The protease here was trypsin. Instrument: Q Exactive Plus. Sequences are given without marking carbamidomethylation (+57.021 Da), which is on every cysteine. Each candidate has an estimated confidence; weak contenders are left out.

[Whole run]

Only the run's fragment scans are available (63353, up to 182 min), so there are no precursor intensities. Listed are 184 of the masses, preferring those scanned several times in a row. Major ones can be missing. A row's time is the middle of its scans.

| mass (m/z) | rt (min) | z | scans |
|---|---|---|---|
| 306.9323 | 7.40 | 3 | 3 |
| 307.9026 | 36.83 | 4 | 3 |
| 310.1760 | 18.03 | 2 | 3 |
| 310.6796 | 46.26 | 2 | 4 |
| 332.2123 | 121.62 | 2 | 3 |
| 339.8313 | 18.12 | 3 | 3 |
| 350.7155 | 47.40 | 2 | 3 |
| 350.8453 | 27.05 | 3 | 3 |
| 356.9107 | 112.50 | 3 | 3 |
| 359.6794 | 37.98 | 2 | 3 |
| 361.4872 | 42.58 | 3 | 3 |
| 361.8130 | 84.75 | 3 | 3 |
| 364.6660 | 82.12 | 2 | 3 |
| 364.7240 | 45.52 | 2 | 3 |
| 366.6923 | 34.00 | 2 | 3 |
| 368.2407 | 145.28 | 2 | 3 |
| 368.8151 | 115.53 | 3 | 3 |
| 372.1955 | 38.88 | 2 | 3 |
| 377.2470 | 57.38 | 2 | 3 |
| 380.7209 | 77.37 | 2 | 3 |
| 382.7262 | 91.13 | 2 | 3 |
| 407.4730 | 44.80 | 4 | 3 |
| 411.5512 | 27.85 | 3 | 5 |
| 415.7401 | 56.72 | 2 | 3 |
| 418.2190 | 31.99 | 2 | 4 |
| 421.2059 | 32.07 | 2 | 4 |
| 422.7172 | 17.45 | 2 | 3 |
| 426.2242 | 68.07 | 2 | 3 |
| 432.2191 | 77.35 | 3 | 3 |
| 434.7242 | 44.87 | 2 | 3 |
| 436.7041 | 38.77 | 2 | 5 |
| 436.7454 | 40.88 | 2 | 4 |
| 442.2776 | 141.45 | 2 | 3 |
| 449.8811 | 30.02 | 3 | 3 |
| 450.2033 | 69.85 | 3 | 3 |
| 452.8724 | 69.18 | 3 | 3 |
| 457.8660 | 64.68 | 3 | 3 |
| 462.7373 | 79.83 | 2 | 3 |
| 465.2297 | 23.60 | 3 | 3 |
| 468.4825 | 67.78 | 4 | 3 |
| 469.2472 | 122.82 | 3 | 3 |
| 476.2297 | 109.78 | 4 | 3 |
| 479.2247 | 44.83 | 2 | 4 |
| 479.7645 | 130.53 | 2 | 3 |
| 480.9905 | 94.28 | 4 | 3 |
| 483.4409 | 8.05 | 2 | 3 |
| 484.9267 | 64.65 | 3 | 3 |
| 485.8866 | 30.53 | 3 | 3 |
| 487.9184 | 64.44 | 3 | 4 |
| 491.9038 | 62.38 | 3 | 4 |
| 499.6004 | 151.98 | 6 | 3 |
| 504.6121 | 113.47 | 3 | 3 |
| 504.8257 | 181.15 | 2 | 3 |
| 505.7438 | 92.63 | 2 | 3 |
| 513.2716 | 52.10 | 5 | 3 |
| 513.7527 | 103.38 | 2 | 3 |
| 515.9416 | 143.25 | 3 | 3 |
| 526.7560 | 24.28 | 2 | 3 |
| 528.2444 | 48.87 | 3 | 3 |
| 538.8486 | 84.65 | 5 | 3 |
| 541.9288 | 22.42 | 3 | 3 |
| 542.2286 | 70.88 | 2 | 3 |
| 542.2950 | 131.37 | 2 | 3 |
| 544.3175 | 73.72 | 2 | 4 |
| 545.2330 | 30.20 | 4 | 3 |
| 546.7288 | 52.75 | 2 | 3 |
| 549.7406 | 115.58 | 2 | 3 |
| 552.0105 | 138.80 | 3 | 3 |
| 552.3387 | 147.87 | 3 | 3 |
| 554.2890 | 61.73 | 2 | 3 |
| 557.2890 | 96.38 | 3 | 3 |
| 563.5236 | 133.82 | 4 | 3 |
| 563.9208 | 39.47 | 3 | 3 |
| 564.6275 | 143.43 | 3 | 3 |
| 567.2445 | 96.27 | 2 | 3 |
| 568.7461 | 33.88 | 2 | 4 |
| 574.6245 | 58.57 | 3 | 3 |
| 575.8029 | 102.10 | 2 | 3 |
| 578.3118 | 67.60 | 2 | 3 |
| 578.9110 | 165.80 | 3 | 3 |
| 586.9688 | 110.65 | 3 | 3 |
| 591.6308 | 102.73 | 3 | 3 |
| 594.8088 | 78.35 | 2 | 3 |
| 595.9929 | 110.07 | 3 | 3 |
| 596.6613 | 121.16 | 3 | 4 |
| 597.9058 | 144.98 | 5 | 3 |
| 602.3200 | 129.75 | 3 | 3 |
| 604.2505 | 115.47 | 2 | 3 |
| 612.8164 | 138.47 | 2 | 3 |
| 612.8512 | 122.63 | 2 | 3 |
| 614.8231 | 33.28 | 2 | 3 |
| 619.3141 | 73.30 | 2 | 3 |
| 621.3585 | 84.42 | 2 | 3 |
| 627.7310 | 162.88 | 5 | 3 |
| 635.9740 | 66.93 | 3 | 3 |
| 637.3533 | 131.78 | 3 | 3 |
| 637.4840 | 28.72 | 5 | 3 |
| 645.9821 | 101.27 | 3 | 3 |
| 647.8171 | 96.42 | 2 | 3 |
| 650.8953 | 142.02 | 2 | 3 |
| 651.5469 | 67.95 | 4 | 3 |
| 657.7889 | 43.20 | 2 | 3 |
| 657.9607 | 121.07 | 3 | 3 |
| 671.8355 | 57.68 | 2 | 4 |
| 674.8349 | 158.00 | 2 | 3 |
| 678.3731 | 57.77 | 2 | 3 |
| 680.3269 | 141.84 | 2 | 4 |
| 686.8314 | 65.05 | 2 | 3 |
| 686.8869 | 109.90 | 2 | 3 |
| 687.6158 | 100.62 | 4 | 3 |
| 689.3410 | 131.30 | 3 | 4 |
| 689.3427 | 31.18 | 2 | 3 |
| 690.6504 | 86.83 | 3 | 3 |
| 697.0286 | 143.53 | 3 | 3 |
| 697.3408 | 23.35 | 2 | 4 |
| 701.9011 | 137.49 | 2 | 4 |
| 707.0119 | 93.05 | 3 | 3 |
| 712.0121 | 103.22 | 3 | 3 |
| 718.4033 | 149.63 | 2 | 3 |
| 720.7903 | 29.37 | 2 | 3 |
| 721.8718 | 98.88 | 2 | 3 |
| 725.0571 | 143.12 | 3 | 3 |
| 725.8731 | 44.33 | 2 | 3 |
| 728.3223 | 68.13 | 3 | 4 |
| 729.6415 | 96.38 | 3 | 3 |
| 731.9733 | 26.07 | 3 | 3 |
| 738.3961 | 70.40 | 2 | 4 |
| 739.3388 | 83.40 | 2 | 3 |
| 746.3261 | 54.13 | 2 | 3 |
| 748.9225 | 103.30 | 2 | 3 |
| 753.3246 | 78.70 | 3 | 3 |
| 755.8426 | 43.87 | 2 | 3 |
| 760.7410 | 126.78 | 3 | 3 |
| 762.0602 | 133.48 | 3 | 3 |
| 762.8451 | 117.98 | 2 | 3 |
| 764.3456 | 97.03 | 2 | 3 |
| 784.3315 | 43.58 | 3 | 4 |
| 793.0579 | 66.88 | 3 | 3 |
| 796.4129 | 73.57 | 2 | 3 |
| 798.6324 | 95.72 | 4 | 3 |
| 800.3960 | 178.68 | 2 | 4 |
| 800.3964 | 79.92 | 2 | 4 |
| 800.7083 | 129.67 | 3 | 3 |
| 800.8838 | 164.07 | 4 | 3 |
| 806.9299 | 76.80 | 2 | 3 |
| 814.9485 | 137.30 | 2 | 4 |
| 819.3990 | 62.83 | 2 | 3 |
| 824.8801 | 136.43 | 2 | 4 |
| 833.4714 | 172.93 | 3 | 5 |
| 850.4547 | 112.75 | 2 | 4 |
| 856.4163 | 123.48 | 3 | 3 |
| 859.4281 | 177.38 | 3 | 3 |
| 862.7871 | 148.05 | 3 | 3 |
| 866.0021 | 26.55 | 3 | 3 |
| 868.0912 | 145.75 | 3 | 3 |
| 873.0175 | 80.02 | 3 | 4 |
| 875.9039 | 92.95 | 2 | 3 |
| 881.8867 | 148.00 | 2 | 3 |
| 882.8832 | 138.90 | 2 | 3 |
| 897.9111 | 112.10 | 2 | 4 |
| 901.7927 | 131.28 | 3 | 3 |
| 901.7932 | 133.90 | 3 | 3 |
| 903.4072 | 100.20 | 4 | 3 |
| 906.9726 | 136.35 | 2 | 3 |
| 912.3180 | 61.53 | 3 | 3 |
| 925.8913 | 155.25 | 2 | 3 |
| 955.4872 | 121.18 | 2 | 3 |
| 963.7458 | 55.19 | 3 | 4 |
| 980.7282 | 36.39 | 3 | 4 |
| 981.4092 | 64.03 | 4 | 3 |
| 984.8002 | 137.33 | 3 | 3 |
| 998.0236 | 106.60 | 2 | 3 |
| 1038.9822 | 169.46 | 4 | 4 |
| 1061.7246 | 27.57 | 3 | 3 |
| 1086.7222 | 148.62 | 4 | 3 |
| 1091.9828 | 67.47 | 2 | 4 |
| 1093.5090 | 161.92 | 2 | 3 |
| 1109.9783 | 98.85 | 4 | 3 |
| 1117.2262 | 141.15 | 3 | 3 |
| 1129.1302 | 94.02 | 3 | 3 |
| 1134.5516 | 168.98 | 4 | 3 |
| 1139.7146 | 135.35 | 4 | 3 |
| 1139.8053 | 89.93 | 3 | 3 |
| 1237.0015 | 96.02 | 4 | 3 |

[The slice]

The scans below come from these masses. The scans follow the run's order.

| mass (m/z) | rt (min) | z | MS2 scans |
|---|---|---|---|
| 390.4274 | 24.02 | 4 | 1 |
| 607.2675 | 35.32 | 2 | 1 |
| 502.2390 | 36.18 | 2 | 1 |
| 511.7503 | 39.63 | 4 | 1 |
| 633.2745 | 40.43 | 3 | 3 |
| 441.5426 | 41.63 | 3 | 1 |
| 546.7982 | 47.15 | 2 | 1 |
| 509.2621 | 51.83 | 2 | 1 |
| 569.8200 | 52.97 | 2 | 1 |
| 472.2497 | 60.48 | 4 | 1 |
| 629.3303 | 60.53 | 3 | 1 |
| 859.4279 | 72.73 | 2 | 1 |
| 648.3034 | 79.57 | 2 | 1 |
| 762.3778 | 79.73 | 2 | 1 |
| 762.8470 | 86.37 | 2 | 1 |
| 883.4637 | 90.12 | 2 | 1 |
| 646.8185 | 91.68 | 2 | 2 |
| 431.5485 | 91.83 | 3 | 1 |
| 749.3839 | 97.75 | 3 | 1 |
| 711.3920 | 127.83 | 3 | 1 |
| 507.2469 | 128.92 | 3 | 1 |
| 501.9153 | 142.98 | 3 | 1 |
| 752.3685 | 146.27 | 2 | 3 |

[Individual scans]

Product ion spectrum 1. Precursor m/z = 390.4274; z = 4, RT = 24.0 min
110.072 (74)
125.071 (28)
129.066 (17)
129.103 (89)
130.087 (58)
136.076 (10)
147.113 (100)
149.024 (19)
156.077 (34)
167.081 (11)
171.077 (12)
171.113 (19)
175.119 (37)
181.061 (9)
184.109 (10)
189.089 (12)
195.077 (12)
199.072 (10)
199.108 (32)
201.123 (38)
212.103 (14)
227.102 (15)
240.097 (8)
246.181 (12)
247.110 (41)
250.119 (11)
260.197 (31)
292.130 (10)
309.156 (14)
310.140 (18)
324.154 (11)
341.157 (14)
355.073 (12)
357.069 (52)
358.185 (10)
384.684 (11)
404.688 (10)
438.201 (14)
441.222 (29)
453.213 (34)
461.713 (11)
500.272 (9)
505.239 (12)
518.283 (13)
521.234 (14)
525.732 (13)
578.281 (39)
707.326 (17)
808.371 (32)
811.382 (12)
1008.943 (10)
Best candidate: NPPETDPTEHREH
Certainty: 99%
Annotated peaks:
  156.077 y1
  441.222 y3
  578.281 y4
  707.326 y5
  808.371 y6
  404.688 y6++
  453.213 y7++
  212.103 b2
  309.156 b3
  438.201 b4
  195.077 b2-NH3
  292.130 b3-NH3
  521.234 b5-H2O
  184.109 a2
  324.154 PPE internal
  110.072 Imm-H

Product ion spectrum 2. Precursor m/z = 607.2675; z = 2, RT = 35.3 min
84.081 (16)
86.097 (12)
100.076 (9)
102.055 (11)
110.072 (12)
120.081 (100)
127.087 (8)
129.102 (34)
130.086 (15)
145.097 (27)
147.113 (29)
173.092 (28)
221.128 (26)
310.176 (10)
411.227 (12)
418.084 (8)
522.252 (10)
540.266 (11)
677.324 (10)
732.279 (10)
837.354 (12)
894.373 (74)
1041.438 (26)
Best candidate: ATFGCHETYK
Certainty: 99%
Annotated peaks:
  147.113 y1
  310.176 y2
  411.227 y3
  540.266 y4
  677.324 y5
  837.354 y6
  894.373 y7
  1041.438 y8
  173.092 b2
  129.102 y1-H2O
  130.086 y1-NH3
  522.252 y4-H2O
  145.097 a2
  84.081 Imm-K-NH3
  102.055 Imm-E
  110.072 Imm-H
  120.081 Imm-F

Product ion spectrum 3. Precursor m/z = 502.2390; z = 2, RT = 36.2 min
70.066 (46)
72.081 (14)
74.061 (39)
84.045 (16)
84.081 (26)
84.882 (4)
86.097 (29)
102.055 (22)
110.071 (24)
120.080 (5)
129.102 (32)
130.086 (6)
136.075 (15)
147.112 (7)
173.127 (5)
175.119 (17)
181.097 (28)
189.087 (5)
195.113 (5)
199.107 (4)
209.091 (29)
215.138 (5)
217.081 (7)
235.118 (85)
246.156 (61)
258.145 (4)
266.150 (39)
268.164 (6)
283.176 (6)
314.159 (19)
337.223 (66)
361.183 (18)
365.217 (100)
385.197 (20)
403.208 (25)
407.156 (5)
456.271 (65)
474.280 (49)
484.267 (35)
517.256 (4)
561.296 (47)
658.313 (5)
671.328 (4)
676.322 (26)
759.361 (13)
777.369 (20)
Best candidate: EPTDSLDAR
Certainty: 99%
Annotated peaks:
  175.119 y1
  246.156 y2
  361.183 y3
  561.296 y5
  676.322 y6
  777.369 y7
  658.313 y6-H2O
  759.361 y7-H2O
  209.091 b2-H2O
  102.055 a1
  199.107 a2
  70.066 Imm-P
  74.061 Imm-T
  84.045 Imm-E-H2O
  86.097 Imm-L/I

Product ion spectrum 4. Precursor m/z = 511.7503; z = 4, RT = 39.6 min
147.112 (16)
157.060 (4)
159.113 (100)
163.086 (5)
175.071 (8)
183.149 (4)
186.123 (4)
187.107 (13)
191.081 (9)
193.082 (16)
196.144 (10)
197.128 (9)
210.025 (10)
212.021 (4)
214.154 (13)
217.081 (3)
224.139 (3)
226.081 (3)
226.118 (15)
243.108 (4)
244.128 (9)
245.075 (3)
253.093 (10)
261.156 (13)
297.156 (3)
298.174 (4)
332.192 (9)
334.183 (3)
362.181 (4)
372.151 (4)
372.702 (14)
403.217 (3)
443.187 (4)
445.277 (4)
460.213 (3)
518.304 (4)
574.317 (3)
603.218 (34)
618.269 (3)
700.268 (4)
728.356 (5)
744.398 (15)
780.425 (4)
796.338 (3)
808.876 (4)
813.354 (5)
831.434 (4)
Best candidate: SVQIHDTTGKDCQEIANK
Certainty: 90%
Annotated peaks:
  147.112 y1
  261.156 y2
  332.192 y3
  445.277 y4
  574.317 y5
  808.876 y14++
  187.107 b2
  244.128 y2-NH3
  297.156 b3-H2O
  159.113 a2
  186.123 GK internal
  217.081 DT internal
  253.093 HD internal

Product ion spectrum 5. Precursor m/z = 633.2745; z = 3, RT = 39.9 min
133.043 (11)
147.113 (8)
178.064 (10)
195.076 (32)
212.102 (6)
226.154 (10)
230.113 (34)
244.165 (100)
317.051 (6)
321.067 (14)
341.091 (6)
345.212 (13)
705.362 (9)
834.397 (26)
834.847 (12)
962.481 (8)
Best candidate: TQCCAEADKESCLTPK
Certainty: 90%
Annotated peaks:
  147.113 y1
  244.165 y2
  345.212 y3
  705.362 y6
  834.397 y7
  962.481 y8
  834.847 y14++
  230.113 b2
  226.154 y2-H2O
  212.102 b2-H2O
  321.067 CC internal
  133.043 Imm-C(cam)

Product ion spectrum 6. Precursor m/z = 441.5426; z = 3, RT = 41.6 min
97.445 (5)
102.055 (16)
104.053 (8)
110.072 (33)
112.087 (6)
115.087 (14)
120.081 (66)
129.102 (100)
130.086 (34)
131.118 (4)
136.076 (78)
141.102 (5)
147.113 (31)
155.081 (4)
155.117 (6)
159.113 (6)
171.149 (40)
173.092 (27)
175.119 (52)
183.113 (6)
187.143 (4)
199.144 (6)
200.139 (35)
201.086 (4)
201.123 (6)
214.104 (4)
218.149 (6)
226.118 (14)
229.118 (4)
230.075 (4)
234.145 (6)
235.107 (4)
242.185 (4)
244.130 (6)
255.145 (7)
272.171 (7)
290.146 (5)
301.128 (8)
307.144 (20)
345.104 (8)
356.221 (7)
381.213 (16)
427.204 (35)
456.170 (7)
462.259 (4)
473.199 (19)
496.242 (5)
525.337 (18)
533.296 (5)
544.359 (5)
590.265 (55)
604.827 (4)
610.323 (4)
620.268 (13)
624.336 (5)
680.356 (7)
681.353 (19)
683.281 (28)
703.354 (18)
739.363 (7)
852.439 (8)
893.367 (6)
Best candidate: KDNDFIYHDR
Certainty: 99%
Annotated peaks:
  175.119 y1
  290.146 y2
  427.204 y3
  214.104 y3++
  590.265 y4
  703.354 y5
  244.130 b2
  473.199 b4
  620.268 b5
  226.118 b2-H2O
  456.170 b4-NH3
  230.075 DN internal
  301.128 YH internal
  345.104 DND internal
  110.072 Imm-H
  112.087 Imm-R-NH3
  120.081 Imm-F
  136.076 Imm-Y
Another precursor seems to contribute: NLDKLDKDYAK, charge 3, m/z 441.57; its peaks: y1 147.113, y2 218.149, y3 381.213, y4 496.242, y5 624.336, y6 739.363

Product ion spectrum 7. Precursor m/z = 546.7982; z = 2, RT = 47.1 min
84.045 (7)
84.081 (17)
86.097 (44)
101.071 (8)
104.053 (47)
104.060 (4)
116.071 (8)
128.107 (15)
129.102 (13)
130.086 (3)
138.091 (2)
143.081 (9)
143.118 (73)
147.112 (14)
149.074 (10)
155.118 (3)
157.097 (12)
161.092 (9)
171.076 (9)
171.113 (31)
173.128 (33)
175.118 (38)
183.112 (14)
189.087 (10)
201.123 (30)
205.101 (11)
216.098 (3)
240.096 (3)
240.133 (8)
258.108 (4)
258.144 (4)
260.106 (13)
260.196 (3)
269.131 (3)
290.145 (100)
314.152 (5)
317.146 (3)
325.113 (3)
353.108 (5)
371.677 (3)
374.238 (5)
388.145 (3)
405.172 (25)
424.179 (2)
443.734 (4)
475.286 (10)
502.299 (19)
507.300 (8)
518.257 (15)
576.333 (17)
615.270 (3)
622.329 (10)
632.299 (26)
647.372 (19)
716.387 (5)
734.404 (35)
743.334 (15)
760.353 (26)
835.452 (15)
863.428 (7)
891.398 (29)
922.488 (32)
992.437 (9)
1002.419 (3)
Best candidate: GLSTSATTNLK
Certainty: 99%
Annotated peaks:
  147.112 y1
  260.196 y2
  374.238 y3
  475.286 y4
  576.333 y5
  647.372 y6
  734.404 y7
  835.452 y8
  922.488 y9
  171.113 b2
  258.144 b3
  129.102 y1-H2O
  130.086 y1-NH3
  716.387 y7-H2O
  240.133 b3-H2O
  143.118 a2
  317.146 TTN internal
  84.081 Imm-K-NH3
  86.097 Imm-L/I

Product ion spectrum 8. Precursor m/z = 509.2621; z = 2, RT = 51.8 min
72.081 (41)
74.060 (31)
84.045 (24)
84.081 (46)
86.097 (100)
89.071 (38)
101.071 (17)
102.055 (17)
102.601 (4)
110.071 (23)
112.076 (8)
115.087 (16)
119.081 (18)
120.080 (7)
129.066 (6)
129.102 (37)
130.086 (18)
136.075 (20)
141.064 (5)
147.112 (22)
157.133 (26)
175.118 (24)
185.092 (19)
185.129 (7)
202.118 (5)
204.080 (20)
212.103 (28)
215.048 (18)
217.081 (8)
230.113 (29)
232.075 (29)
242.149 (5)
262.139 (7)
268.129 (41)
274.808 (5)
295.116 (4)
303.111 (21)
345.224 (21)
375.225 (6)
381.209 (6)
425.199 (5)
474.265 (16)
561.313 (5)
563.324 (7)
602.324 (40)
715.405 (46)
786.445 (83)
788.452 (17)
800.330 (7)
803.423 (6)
Best candidate: ACALQEGLR
Certainty: 99%
Annotated peaks:
  175.118 y1
  345.224 y3
  474.265 y4
  602.324 y5
  715.405 y6
  786.445 y7
  232.075 b2
  303.111 b3
  204.080 a2
  84.045 Imm-E-H2O
  86.097 Imm-L/I
  101.071 Imm-Q
  102.055 Imm-E

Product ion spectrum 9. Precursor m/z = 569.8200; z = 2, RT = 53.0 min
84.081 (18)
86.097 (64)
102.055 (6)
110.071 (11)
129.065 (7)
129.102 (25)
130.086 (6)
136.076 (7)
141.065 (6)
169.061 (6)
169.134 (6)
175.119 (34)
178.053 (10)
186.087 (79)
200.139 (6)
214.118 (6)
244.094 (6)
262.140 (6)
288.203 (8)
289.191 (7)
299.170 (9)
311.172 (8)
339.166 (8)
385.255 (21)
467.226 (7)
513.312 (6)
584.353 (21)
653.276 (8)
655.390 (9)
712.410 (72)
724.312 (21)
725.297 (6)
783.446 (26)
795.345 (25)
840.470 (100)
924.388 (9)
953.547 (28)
Best candidate: ANLGAGAAQPLR
Certainty: 99%
Annotated peaks:
  175.119 y1
  288.203 y2
  385.255 y3
  513.312 y4
  584.353 y5
  655.390 y6
  712.410 y7
  783.446 y8
  840.470 y9
  953.547 y10
  186.087 b2
  299.170 b3
  169.061 b2-NH3
  339.166 b4-NH3
  467.226 b6-NH3
  129.065 GA internal
  86.097 Imm-L/I

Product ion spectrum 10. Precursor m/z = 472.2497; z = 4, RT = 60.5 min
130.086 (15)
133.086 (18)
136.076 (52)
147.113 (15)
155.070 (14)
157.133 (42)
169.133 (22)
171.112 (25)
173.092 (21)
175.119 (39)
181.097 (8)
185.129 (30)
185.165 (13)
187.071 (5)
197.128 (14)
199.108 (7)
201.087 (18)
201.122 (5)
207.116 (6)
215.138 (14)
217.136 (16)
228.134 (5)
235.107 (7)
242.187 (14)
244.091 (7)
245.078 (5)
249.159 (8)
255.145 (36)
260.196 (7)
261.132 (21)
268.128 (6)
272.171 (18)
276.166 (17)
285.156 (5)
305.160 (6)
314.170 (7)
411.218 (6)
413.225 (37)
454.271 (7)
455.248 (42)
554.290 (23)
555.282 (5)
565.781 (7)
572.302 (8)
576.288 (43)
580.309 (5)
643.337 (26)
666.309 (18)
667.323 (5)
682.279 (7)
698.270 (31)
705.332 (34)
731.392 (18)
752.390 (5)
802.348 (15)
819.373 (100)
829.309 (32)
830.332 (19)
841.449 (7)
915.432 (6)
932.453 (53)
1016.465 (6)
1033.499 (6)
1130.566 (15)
Best candidate: LAELKSNPTLNEYHTR
Certainty: 99%
Annotated peaks:
  175.119 y1
  276.166 y2
  413.225 y3
  207.116 y3++
  576.288 y4
  705.332 y5
  819.373 y6
  932.453 y7
  1033.499 y8
  1130.566 y9
  565.781 y9++
  185.129 b2
  314.170 b3
  802.348 y6-NH3
  915.432 y7-NH3
  157.133 a2
  171.112 PT-CO internal
  173.092 AE-CO internal
  181.097 PT-H2O internal
  197.128 TL-H2O internal
  199.108 PT internal
  201.087 AE internal
  215.138 TL internal
  228.134 LN internal
  242.187 LK internal
  244.091 NE internal
  136.076 Imm-Y

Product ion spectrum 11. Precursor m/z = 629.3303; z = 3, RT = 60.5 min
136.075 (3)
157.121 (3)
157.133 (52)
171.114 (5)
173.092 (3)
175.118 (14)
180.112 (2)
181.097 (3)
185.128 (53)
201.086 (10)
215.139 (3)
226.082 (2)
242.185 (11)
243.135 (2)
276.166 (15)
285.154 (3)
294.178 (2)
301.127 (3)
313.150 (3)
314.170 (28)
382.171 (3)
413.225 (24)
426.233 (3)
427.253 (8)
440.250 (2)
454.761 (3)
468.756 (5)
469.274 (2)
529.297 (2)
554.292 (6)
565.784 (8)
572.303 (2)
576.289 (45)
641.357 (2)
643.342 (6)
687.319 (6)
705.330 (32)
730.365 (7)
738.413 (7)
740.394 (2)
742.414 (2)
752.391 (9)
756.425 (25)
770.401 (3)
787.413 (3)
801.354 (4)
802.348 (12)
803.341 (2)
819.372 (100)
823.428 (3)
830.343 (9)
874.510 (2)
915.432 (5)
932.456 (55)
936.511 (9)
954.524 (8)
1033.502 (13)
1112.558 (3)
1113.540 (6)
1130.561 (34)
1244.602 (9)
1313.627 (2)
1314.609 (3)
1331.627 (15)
Same neutral mass as scan 10, at another charge and at about the same time. The peaks in common include that scan's y3, y4, y5, y6, y7, y8, y9 and y9++.
Best candidate: LAELKSNPTLNEYHTR
Certainty: 99%
Annotated peaks:
  175.118 y1
  276.166 y2
  413.225 y3
  576.289 y4
  705.330 y5
  819.372 y6
  932.456 y7
  1033.502 y8
  1130.561 y9
  565.784 y9++
  1244.602 y10
  1331.627 y11
  730.365 y12++
  185.128 b2
  314.170 b3
  427.253 b4
  756.425 b7
  954.524 b9
  687.319 y5-H2O
  801.354 y6-H2O
  802.348 y6-NH3
  915.432 y7-NH3
  1112.558 y9-H2O
  1113.540 y9-NH3
  1313.627 y11-H2O
  1314.609 y11-NH3
  738.413 b7-H2O
  936.511 b9-H2O
  468.756 b9-H2O++
  157.133 a2
  173.092 AE-CO internal
  201.086 AE internal
  215.139 TL internal
  242.185 LK internal
  243.135 EL internal
  301.127 YH internal
  313.150 NPT internal
  426.233 NPTL internal
  136.075 Imm-Y

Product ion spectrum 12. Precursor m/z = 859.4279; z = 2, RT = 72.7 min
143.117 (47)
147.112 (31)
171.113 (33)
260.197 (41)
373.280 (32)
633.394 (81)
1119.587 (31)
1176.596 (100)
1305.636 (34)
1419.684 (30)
Best candidate: GLQNEGGNSNNPYLIK
Certainty: 99%
Annotated peaks:
  147.112 y1
  260.197 y2
  373.280 y3
  633.394 y5
  1119.587 y10
  1176.596 y11
  1305.636 y12
  1419.684 y13
  171.113 b2
  143.117 a2

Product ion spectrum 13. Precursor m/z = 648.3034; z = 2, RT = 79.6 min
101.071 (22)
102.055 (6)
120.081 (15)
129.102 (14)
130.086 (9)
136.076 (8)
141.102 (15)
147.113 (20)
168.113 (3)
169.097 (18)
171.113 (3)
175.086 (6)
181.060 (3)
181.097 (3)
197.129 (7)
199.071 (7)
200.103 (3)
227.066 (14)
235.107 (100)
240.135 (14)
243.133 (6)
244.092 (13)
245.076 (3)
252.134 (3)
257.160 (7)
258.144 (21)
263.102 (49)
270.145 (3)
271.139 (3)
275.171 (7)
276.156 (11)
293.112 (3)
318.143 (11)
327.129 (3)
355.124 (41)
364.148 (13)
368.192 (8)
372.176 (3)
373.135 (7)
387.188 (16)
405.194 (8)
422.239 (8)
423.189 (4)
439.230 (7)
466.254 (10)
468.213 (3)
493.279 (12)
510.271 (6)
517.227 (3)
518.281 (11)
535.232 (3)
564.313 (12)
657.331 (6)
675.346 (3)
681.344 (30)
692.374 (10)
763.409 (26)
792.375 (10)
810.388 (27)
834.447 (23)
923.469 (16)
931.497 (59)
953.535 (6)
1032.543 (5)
Best candidate: EDQLEYLEEK
Certainty: 99%
Annotated peaks:
  147.113 y1
  276.156 y2
  405.194 y3
  518.281 y4
  681.344 y5
  810.388 y6
  923.469 y7
  245.076 b2
  373.135 b3
  129.102 y1-H2O
  130.086 y1-NH3
  258.144 y2-H2O
  387.188 y3-H2O
  792.375 y6-H2O
  227.066 b2-H2O
  355.124 b3-H2O
  468.213 b4-H2O
  102.055 a1
  372.176 LEE internal
  101.071 Imm-Q
  136.076 Imm-Y
Another precursor seems to contribute: DFTPAAQAAFQK, charge 2, m/z 647.82; its peaks: b2 263.102, y2 275.171, b3 364.148, y3 422.239, y4 493.279, y5 564.313, y6 692.374, y7 763.409, y8 834.447, y9 931.497, y10 1032.543

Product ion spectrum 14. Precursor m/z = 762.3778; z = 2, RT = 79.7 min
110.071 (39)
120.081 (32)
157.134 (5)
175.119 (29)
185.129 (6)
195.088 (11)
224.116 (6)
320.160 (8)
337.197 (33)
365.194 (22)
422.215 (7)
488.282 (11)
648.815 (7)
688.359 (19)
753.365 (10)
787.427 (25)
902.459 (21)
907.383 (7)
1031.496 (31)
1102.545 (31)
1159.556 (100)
Best candidate: IGGHGAEDVAEALER
Certainty: 75%
Annotated peaks:
  175.119 y1
  488.282 y4
  688.359 y6
  787.427 y7
  902.459 y8
  1031.496 y9
  1102.545 y10
  1159.556 y11
  648.815 y12++
  365.194 b4
  422.215 b5
  337.197 a4
  753.365 prec-H2O++
  157.134 AL-CO internal
  185.129 AL internal
  195.088 GH internal
  110.071 Imm-H

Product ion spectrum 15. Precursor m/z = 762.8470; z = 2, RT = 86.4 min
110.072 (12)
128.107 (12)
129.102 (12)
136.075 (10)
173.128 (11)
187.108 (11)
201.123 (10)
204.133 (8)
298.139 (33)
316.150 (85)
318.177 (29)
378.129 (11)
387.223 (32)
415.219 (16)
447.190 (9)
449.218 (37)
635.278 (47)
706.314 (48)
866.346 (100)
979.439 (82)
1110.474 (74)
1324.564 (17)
Best candidate: VTDVMLCAGEMGGGK
Certainty: 99%
Annotated peaks:
  204.133 y2
  318.177 y4
  449.218 y5
  635.278 y7
  706.314 y8
  866.346 y9
  979.439 y10
  1110.474 y11
  1324.564 y13
  201.123 b2
  316.150 b3
  415.219 b4
  129.102 y1-H2O
  187.108 y2-NH3
  298.139 b3-H2O
  173.128 a2
  387.223 a4
  447.190 TDVM internal

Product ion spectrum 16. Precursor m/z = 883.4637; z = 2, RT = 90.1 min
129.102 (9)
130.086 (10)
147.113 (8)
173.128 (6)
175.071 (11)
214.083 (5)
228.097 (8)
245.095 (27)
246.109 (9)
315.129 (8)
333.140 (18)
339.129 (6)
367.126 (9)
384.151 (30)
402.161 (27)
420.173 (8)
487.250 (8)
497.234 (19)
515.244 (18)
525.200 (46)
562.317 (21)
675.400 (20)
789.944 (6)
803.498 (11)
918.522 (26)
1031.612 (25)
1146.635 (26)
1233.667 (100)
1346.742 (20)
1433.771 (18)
Best candidate: SSGTSISDLDKLNTSIK
Certainty: 99%
Annotated peaks:
  147.113 y1
  562.317 y5
  675.400 y6
  803.498 y7
  918.522 y8
  1031.612 y9
  1146.635 y10
  1233.667 y11
  1346.742 y12
  1433.771 y13
  175.071 b2
  333.140 b4
  420.173 b5
  129.102 y1-H2O
  130.086 y1-NH3
  214.083 b3-H2O
  315.129 b4-H2O
  402.161 b5-H2O
  515.244 b6-H2O
  228.097 SGT-H2O internal
  246.109 SGT internal

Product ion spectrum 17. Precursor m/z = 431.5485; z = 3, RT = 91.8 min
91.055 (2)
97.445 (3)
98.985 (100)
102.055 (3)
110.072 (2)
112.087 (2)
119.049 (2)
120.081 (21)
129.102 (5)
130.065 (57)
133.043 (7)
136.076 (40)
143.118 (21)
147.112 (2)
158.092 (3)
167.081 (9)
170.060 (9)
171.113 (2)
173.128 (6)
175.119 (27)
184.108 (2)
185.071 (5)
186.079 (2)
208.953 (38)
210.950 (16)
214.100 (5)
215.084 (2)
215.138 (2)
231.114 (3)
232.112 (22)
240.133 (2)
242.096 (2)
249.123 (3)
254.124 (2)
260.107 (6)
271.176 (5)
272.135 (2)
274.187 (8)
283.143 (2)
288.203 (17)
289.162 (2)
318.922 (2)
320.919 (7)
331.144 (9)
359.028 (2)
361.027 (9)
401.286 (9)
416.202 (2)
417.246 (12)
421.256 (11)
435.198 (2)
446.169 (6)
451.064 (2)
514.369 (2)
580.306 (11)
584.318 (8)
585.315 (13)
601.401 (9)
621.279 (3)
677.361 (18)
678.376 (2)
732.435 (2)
Best candidate: GICVADPYEIR
Certainty: 99%
Annotated peaks:
  175.119 y1
  288.203 y2
  417.246 y3
  580.306 y4
  677.361 y5
  171.113 b2
  331.144 b3
  158.092 y1-NH3
  271.176 y2-NH3
  143.118 a2
  446.169 CVAD internal
  102.055 Imm-E
  112.087 Imm-R-NH3
  133.043 Imm-C(cam)
  136.076 Imm-Y

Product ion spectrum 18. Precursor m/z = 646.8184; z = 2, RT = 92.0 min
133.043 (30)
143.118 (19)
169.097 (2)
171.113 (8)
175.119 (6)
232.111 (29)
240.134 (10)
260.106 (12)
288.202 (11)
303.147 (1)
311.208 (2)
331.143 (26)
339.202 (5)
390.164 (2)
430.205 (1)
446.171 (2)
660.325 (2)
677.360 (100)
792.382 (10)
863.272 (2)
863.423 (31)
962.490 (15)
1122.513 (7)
Same neutral mass as scan 17, in a different charge state and at about the same time. The peaks in common include that scan's b2, b3, y1, y2 and y5.
Best candidate: GICVADPYEIR
Certainty: 99%
Annotated peaks:
  175.119 y1
  288.202 y2
  677.360 y5
  792.382 y6
  863.423 y7
  962.490 y8
  1122.513 y9
  171.113 b2
  331.143 b3
  143.118 a2
  303.147 a3
  232.111 CV-CO internal
  260.106 CV internal
  390.164 PYE internal
  446.171 CVAD internal
  133.043 Imm-C(cam)

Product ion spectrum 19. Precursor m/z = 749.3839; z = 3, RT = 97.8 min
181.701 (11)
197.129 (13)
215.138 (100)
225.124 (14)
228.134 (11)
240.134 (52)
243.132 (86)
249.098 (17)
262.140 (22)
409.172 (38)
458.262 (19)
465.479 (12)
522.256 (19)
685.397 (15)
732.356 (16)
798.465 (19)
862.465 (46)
Best candidate: ELIEKYEVDQHIQVLM[Oxidation]DK
Certainty: 90%
Annotated peaks:
  262.140 y2
  409.172 y3
  522.256 y4
  862.465 y7
  243.132 b2
  458.262 y4-CH4SO
  732.356 y6-NH3
  798.465 y7-CH4SO
  225.124 b2-H2O
  215.138 a2
  228.134 QV internal

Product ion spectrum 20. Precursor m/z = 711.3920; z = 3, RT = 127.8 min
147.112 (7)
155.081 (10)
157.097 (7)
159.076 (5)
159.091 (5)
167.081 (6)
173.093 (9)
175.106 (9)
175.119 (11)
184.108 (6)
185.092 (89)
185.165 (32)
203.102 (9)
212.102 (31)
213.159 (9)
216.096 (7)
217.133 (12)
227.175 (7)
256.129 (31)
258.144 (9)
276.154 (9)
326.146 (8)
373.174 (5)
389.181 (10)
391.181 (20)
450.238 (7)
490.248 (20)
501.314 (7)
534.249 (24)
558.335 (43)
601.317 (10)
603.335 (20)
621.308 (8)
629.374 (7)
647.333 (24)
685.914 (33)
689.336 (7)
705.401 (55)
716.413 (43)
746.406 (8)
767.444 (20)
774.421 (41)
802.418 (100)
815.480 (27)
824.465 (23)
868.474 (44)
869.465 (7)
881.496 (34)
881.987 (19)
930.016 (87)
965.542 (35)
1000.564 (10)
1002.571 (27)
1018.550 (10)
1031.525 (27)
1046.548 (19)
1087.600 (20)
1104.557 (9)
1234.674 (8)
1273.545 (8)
Best candidate: TTAPNNYLVRPSFGLINVR
Certainty: 95%
Annotated peaks:
  175.119 y1
  501.314 y4
  1002.571 y9
  629.374 y11++
  685.914 y12++
  767.444 y13++
  824.465 y14++
  881.496 y15++
  930.016 y16++
  965.542 y17++
  203.102 b2
  185.092 b2-H2O
  256.129 b3-H2O
  175.106 a2
  705.401 prec-H2O+++
  155.081 TA-H2O internal
  173.093 TA internal
  184.108 PN-CO internal
  185.165 LV-CO internal
  212.102 PN internal
  213.159 LV internal
  227.175 LI internal
  326.146 PNN internal
  389.181 PSFG internal

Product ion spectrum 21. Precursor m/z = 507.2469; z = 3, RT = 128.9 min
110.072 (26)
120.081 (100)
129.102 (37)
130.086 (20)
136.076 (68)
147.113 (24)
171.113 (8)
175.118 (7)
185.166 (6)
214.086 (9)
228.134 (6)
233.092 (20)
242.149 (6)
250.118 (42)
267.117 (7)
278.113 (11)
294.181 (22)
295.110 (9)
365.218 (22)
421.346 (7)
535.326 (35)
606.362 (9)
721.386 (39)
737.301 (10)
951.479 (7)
Best candidate: NYAGVFM[Oxidation]DAGLAFK
Certainty: 99%
Annotated peaks:
  147.113 y1
  294.181 y2
  365.218 y3
  535.326 y5
  606.362 y6
  721.386 y7
  278.113 b2
  129.102 y1-H2O
  130.086 y1-NH3
  250.118 a2
  171.113 GL internal
  228.134 AGV internal
  242.149 AGL internal
  267.117 FM[Oxidation]-CO internal
  295.110 FM[Oxidation] internal
  120.081 Imm-F
  136.076 Imm-Y

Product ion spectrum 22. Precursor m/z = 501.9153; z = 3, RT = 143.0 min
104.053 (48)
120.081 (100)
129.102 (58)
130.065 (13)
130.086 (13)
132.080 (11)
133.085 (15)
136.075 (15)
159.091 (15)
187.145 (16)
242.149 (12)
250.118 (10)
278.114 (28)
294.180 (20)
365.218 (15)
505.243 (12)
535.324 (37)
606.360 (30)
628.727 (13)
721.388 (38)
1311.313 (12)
Compared with scan 21, the neutral mass is about 15.99 Da lighter. Recurring here: that scan's b2, y2, y3, y5, y6 and y7.
Best candidate: NYAGVFMDAGLAFK
Certainty: 99%
Annotated peaks:
  294.180 y2
  365.218 y3
  535.324 y5
  606.360 y6
  721.388 y7
  278.114 b2
  505.243 b5
  129.102 y1-H2O
  130.086 y1-NH3
  250.118 a2
  242.149 AGL internal
  104.053 Imm-M
  120.081 Imm-F
  136.075 Imm-Y

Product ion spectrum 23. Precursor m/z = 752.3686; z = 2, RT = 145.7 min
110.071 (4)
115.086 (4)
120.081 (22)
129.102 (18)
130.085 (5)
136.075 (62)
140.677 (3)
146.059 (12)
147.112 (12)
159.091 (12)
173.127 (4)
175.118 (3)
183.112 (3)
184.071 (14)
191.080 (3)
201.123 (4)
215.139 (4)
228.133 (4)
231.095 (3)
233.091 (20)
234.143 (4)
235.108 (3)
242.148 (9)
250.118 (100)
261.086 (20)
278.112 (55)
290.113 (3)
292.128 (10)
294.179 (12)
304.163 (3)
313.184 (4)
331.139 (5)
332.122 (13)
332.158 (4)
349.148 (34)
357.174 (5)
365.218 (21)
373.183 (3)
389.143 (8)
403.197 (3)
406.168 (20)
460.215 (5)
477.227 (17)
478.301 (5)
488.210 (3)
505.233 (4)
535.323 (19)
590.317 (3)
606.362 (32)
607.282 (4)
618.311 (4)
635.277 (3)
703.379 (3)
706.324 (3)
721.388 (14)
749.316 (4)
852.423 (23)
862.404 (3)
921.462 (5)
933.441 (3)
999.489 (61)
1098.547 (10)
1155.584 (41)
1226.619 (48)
Same neutral mass as scan 22, at another charge, but 3 min later. The peaks in common include that scan's b2, b5, y2, y3, y5, y6 and y7.
Best candidate: NYAGVFMDAGLAFK
Certainty: 99%
Annotated peaks:
  147.112 y1
  294.179 y2
  365.218 y3
  478.301 y4
  535.323 y5
  606.362 y6
  721.388 y7
  852.423 y8
  999.489 y9
  1098.547 y10
  1155.584 y11
  1226.619 y12
  278.112 b2
  349.148 b3
  406.168 b4
  505.233 b5
  129.102 y1-H2O
  130.085 y1-NH3
  703.379 y7-H2O
  261.086 b2-NH3
  331.139 b3-H2O
  332.122 b3-NH3
  389.143 b4-NH3
  488.210 b5-NH3
  635.277 b6-NH3
  250.118 a2
  228.133 AGV internal
  235.108 YA internal
  242.148 AGL internal
  292.128 YAG internal
  304.163 GVF internal
  313.184 AGLA internal
  357.174 DAGL internal
  120.081 Imm-F
  136.075 Imm-Y

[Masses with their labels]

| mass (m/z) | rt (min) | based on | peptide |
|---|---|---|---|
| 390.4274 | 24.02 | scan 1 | NPPETDPTEHREH |
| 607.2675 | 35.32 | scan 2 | ATFGCHETYK |
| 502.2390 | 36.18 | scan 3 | EPTDSLDAR |
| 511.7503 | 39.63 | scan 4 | SVQIHDTTGKDCQEIANK |
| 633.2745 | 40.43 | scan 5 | TQCCAEADKESCLTPK |
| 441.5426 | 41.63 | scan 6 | KDNDFIYHDR |
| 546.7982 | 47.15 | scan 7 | GLSTSATTNLK |
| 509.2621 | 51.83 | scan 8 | ACALQEGLR |
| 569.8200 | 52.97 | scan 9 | ANLGAGAAQPLR |
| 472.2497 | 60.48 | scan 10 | LAELKSNPTLNEYHTR |
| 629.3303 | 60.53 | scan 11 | LAELKSNPTLNEYHTR |
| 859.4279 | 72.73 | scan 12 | GLQNEGGNSNNPYLIK |
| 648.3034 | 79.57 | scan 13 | EDQLEYLEEK |
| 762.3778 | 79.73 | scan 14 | IGGHGAEDVAEALER (uncertain) |
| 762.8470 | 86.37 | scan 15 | VTDVMLCAGEMGGGK |
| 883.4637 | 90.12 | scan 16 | SSGTSISDLDKLNTSIK |
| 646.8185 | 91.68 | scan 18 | GICVADPYEIR |
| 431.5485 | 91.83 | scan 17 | GICVADPYEIR |
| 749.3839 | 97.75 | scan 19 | ELIEKYEVDQHIQVLM[Oxidation]DK |
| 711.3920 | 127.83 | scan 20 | TTAPNNYLVRPSFGLINVR |
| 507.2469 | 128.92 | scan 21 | NYAGVFM[Oxidation]DAGLAFK |
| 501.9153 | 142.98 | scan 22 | NYAGVFMDAGLAFK |
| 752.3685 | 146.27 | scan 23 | NYAGVFMDAGLAFK |